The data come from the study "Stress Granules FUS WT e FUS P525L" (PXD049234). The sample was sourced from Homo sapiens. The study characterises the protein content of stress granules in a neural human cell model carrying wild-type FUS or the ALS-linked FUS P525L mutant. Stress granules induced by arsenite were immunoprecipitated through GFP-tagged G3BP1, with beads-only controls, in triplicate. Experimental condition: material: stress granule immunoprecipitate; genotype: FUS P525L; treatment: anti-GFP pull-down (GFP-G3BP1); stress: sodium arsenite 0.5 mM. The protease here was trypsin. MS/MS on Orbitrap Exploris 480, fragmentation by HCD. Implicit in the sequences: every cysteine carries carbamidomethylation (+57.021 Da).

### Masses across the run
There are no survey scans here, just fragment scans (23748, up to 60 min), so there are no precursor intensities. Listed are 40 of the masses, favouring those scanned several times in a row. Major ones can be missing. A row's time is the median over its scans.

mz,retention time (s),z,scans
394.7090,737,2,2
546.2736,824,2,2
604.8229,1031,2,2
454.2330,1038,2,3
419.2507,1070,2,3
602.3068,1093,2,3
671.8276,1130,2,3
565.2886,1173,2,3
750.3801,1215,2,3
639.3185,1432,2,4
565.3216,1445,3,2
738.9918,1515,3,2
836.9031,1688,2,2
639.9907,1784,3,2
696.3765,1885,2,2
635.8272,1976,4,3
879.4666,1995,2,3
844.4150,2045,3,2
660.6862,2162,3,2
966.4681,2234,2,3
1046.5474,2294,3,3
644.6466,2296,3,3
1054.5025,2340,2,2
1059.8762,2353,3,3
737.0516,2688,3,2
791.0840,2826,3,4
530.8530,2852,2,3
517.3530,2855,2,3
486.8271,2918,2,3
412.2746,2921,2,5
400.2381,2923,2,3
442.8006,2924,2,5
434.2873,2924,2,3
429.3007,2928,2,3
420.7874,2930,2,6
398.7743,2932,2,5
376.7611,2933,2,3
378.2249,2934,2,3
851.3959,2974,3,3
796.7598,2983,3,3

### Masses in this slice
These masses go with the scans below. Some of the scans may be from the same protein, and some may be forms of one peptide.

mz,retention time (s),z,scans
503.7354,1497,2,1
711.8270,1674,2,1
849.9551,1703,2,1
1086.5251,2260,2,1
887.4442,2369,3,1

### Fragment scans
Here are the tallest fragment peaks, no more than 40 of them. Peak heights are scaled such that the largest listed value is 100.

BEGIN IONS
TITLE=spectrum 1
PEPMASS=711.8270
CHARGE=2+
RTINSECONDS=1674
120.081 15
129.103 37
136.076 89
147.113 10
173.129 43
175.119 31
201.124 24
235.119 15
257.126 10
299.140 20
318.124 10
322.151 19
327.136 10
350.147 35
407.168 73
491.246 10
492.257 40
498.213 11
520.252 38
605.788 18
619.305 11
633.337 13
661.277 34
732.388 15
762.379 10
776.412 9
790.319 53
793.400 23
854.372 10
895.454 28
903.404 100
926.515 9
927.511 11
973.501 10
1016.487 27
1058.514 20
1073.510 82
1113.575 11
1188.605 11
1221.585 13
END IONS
Putative IDs:
1. [Gln->pyro-Glu]-QTHGILEYYCR	0.99
Peak identities:
136.076 → imm. Y
175.119 → y1
299.140 → int. YY-CO
318.124 → y2-NH3
322.151 → a3
327.136 → int. YY
350.147 → b3
407.168 → b4
492.257 → a5
498.213 → y3
520.252 → b5
605.788 → y9^2
633.337 → b6
661.277 → y4
762.379 → b7
790.319 → y5
903.404 → y6
1016.487 → y7
1073.510 → y8

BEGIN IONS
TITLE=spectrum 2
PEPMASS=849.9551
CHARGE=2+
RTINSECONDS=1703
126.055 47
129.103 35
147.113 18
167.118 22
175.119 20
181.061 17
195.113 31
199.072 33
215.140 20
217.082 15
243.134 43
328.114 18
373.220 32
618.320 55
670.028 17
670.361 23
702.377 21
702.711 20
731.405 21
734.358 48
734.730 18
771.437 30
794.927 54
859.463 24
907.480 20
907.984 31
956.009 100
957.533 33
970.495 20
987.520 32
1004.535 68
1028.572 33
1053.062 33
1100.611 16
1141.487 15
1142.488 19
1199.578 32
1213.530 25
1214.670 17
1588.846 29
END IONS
Putative IDs:
1. LELENLQQISQQQK	0.99
Peak identities:
129.103 → y1-H2O
147.113 → y1
215.140 → a2
243.134 → b2
618.320 → y5
731.405 → y6
859.463 → y7
970.495 → y8-NH3
987.520 → y8
1100.611 → y9

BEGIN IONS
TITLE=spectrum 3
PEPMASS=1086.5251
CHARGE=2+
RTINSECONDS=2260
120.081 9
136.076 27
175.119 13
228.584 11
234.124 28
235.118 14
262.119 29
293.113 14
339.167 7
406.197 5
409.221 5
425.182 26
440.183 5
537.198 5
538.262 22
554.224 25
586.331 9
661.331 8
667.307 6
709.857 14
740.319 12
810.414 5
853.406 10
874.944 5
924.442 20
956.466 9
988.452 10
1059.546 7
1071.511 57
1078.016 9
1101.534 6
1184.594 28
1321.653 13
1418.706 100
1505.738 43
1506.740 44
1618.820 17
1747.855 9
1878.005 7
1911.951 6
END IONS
Putative IDs:
1. NFYELSPHIFALSDEAYR	0.99
Peak identities:
120.081 → imm. F
136.076 → imm. Y
175.119 → y1
234.124 → a2
235.118 → int. PH
262.119 → b2
293.113 → int. YE
406.197 → int. YEL
409.221 → y3
425.182 → b3
440.183 → int. FYE
537.198 → b4-NH3
538.262 → y4
554.224 → b4
661.331 → y11^2
667.307 → b5
709.857 → y12^2
740.319 → y6
853.406 → y7
924.442 → y8
988.452 → b8
1071.511 → y9
1078.016 → precursor-NH3^2
1101.534 → b9
1184.594 → y10
1321.653 → y11
1418.706 → y12
1505.738 → y13
1506.740 → y13 iso1
1618.820 → y14
1747.855 → y15

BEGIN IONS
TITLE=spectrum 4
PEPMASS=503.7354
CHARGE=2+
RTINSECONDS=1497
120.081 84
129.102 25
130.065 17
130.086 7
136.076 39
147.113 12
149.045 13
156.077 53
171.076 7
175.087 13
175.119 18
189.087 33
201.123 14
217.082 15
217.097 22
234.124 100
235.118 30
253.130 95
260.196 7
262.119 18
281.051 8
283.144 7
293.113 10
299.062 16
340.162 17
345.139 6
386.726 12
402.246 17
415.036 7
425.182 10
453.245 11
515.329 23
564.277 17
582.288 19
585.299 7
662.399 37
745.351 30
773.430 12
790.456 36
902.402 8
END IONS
Compared with scan 3, the neutral mass is about 1165.58 Da lighter. Recurring here: that scan's b2 and b3. Moved by the same mass: scan 3's y11 to 156.077 (y1 here), y12 to 253.130 (y2 here), y13 to 340.162 (y3 here), y14 to 453.245 (y4 here), y15 to 582.288 (y5 here).
Putative IDs:
1. NFYELSPH	0.99
Peak identities:
120.081 → imm. F
136.076 → imm. Y
156.077 → y1
201.123 → int. LS
234.124 → a2
235.118 → y2-H2O
253.130 → y2
262.119 → b2
293.113 → int. YE
340.162 → y3
425.182 → b3
453.245 → y4
564.277 → y5-H2O
582.288 → y5
745.351 → y6

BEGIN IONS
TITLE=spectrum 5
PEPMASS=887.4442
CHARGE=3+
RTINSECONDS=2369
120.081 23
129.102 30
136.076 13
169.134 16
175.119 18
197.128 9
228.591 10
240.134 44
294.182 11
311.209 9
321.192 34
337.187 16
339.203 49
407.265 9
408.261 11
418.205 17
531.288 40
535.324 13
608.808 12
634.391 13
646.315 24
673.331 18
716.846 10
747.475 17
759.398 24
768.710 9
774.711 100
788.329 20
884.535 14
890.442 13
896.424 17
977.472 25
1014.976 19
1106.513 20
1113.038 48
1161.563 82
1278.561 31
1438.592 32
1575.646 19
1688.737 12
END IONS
Putative IDs:
1. [Gln->pyro-Glu]-QKVPPVLQVLHCGDESMLDIGGER	0.99
Peak identities:
169.134 → int. VP-CO
175.119 → y1
197.128 → int. VP
240.134 → b2
294.182 → int. VPP
311.209 → a3
321.192 → b3-H2O
339.203 → b3
407.265 → int. PPVL
418.205 → y4
531.288 → y5
535.324 → int. PPVLQ
634.391 → int. PPVLQV
646.315 → y6
759.398 → y7
774.711 → y21^3
788.329 → y14^2
890.442 → y8
977.472 → y9
1014.976 → y18^2
1106.513 → y10
1113.038 → y20^2
1161.563 → y21^2
1278.561 → y12
1438.592 → y13
1575.646 → y14
1688.737 → y15

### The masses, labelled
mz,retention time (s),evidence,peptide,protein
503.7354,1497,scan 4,NFYELSPH,MYO1B
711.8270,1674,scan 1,[Gln->pyro-Glu]-QTHGILEYYCR,DDX41
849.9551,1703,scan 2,LELENLQQISQQQK,CNTRL
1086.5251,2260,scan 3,NFYELSPHIFALSDEAYR,MYO1B
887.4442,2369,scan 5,[Gln->pyro-Glu]-QKVPPVLQVLHCGDESMLDIGGER,DDX41

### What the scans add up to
- Scans 1 and 5: 2 peptides of Probable ATP-dependent RNA helicase DDX41 (DDX41, Q9UJV9). These scans cover residues 272-282 and 557-580 of its 622 residues.
- Scans 3 and 4: 2 peptides of Unconventional myosin-Ib (MYO1B, O43795). These scans cover residues 76-93 of its 1136 residues.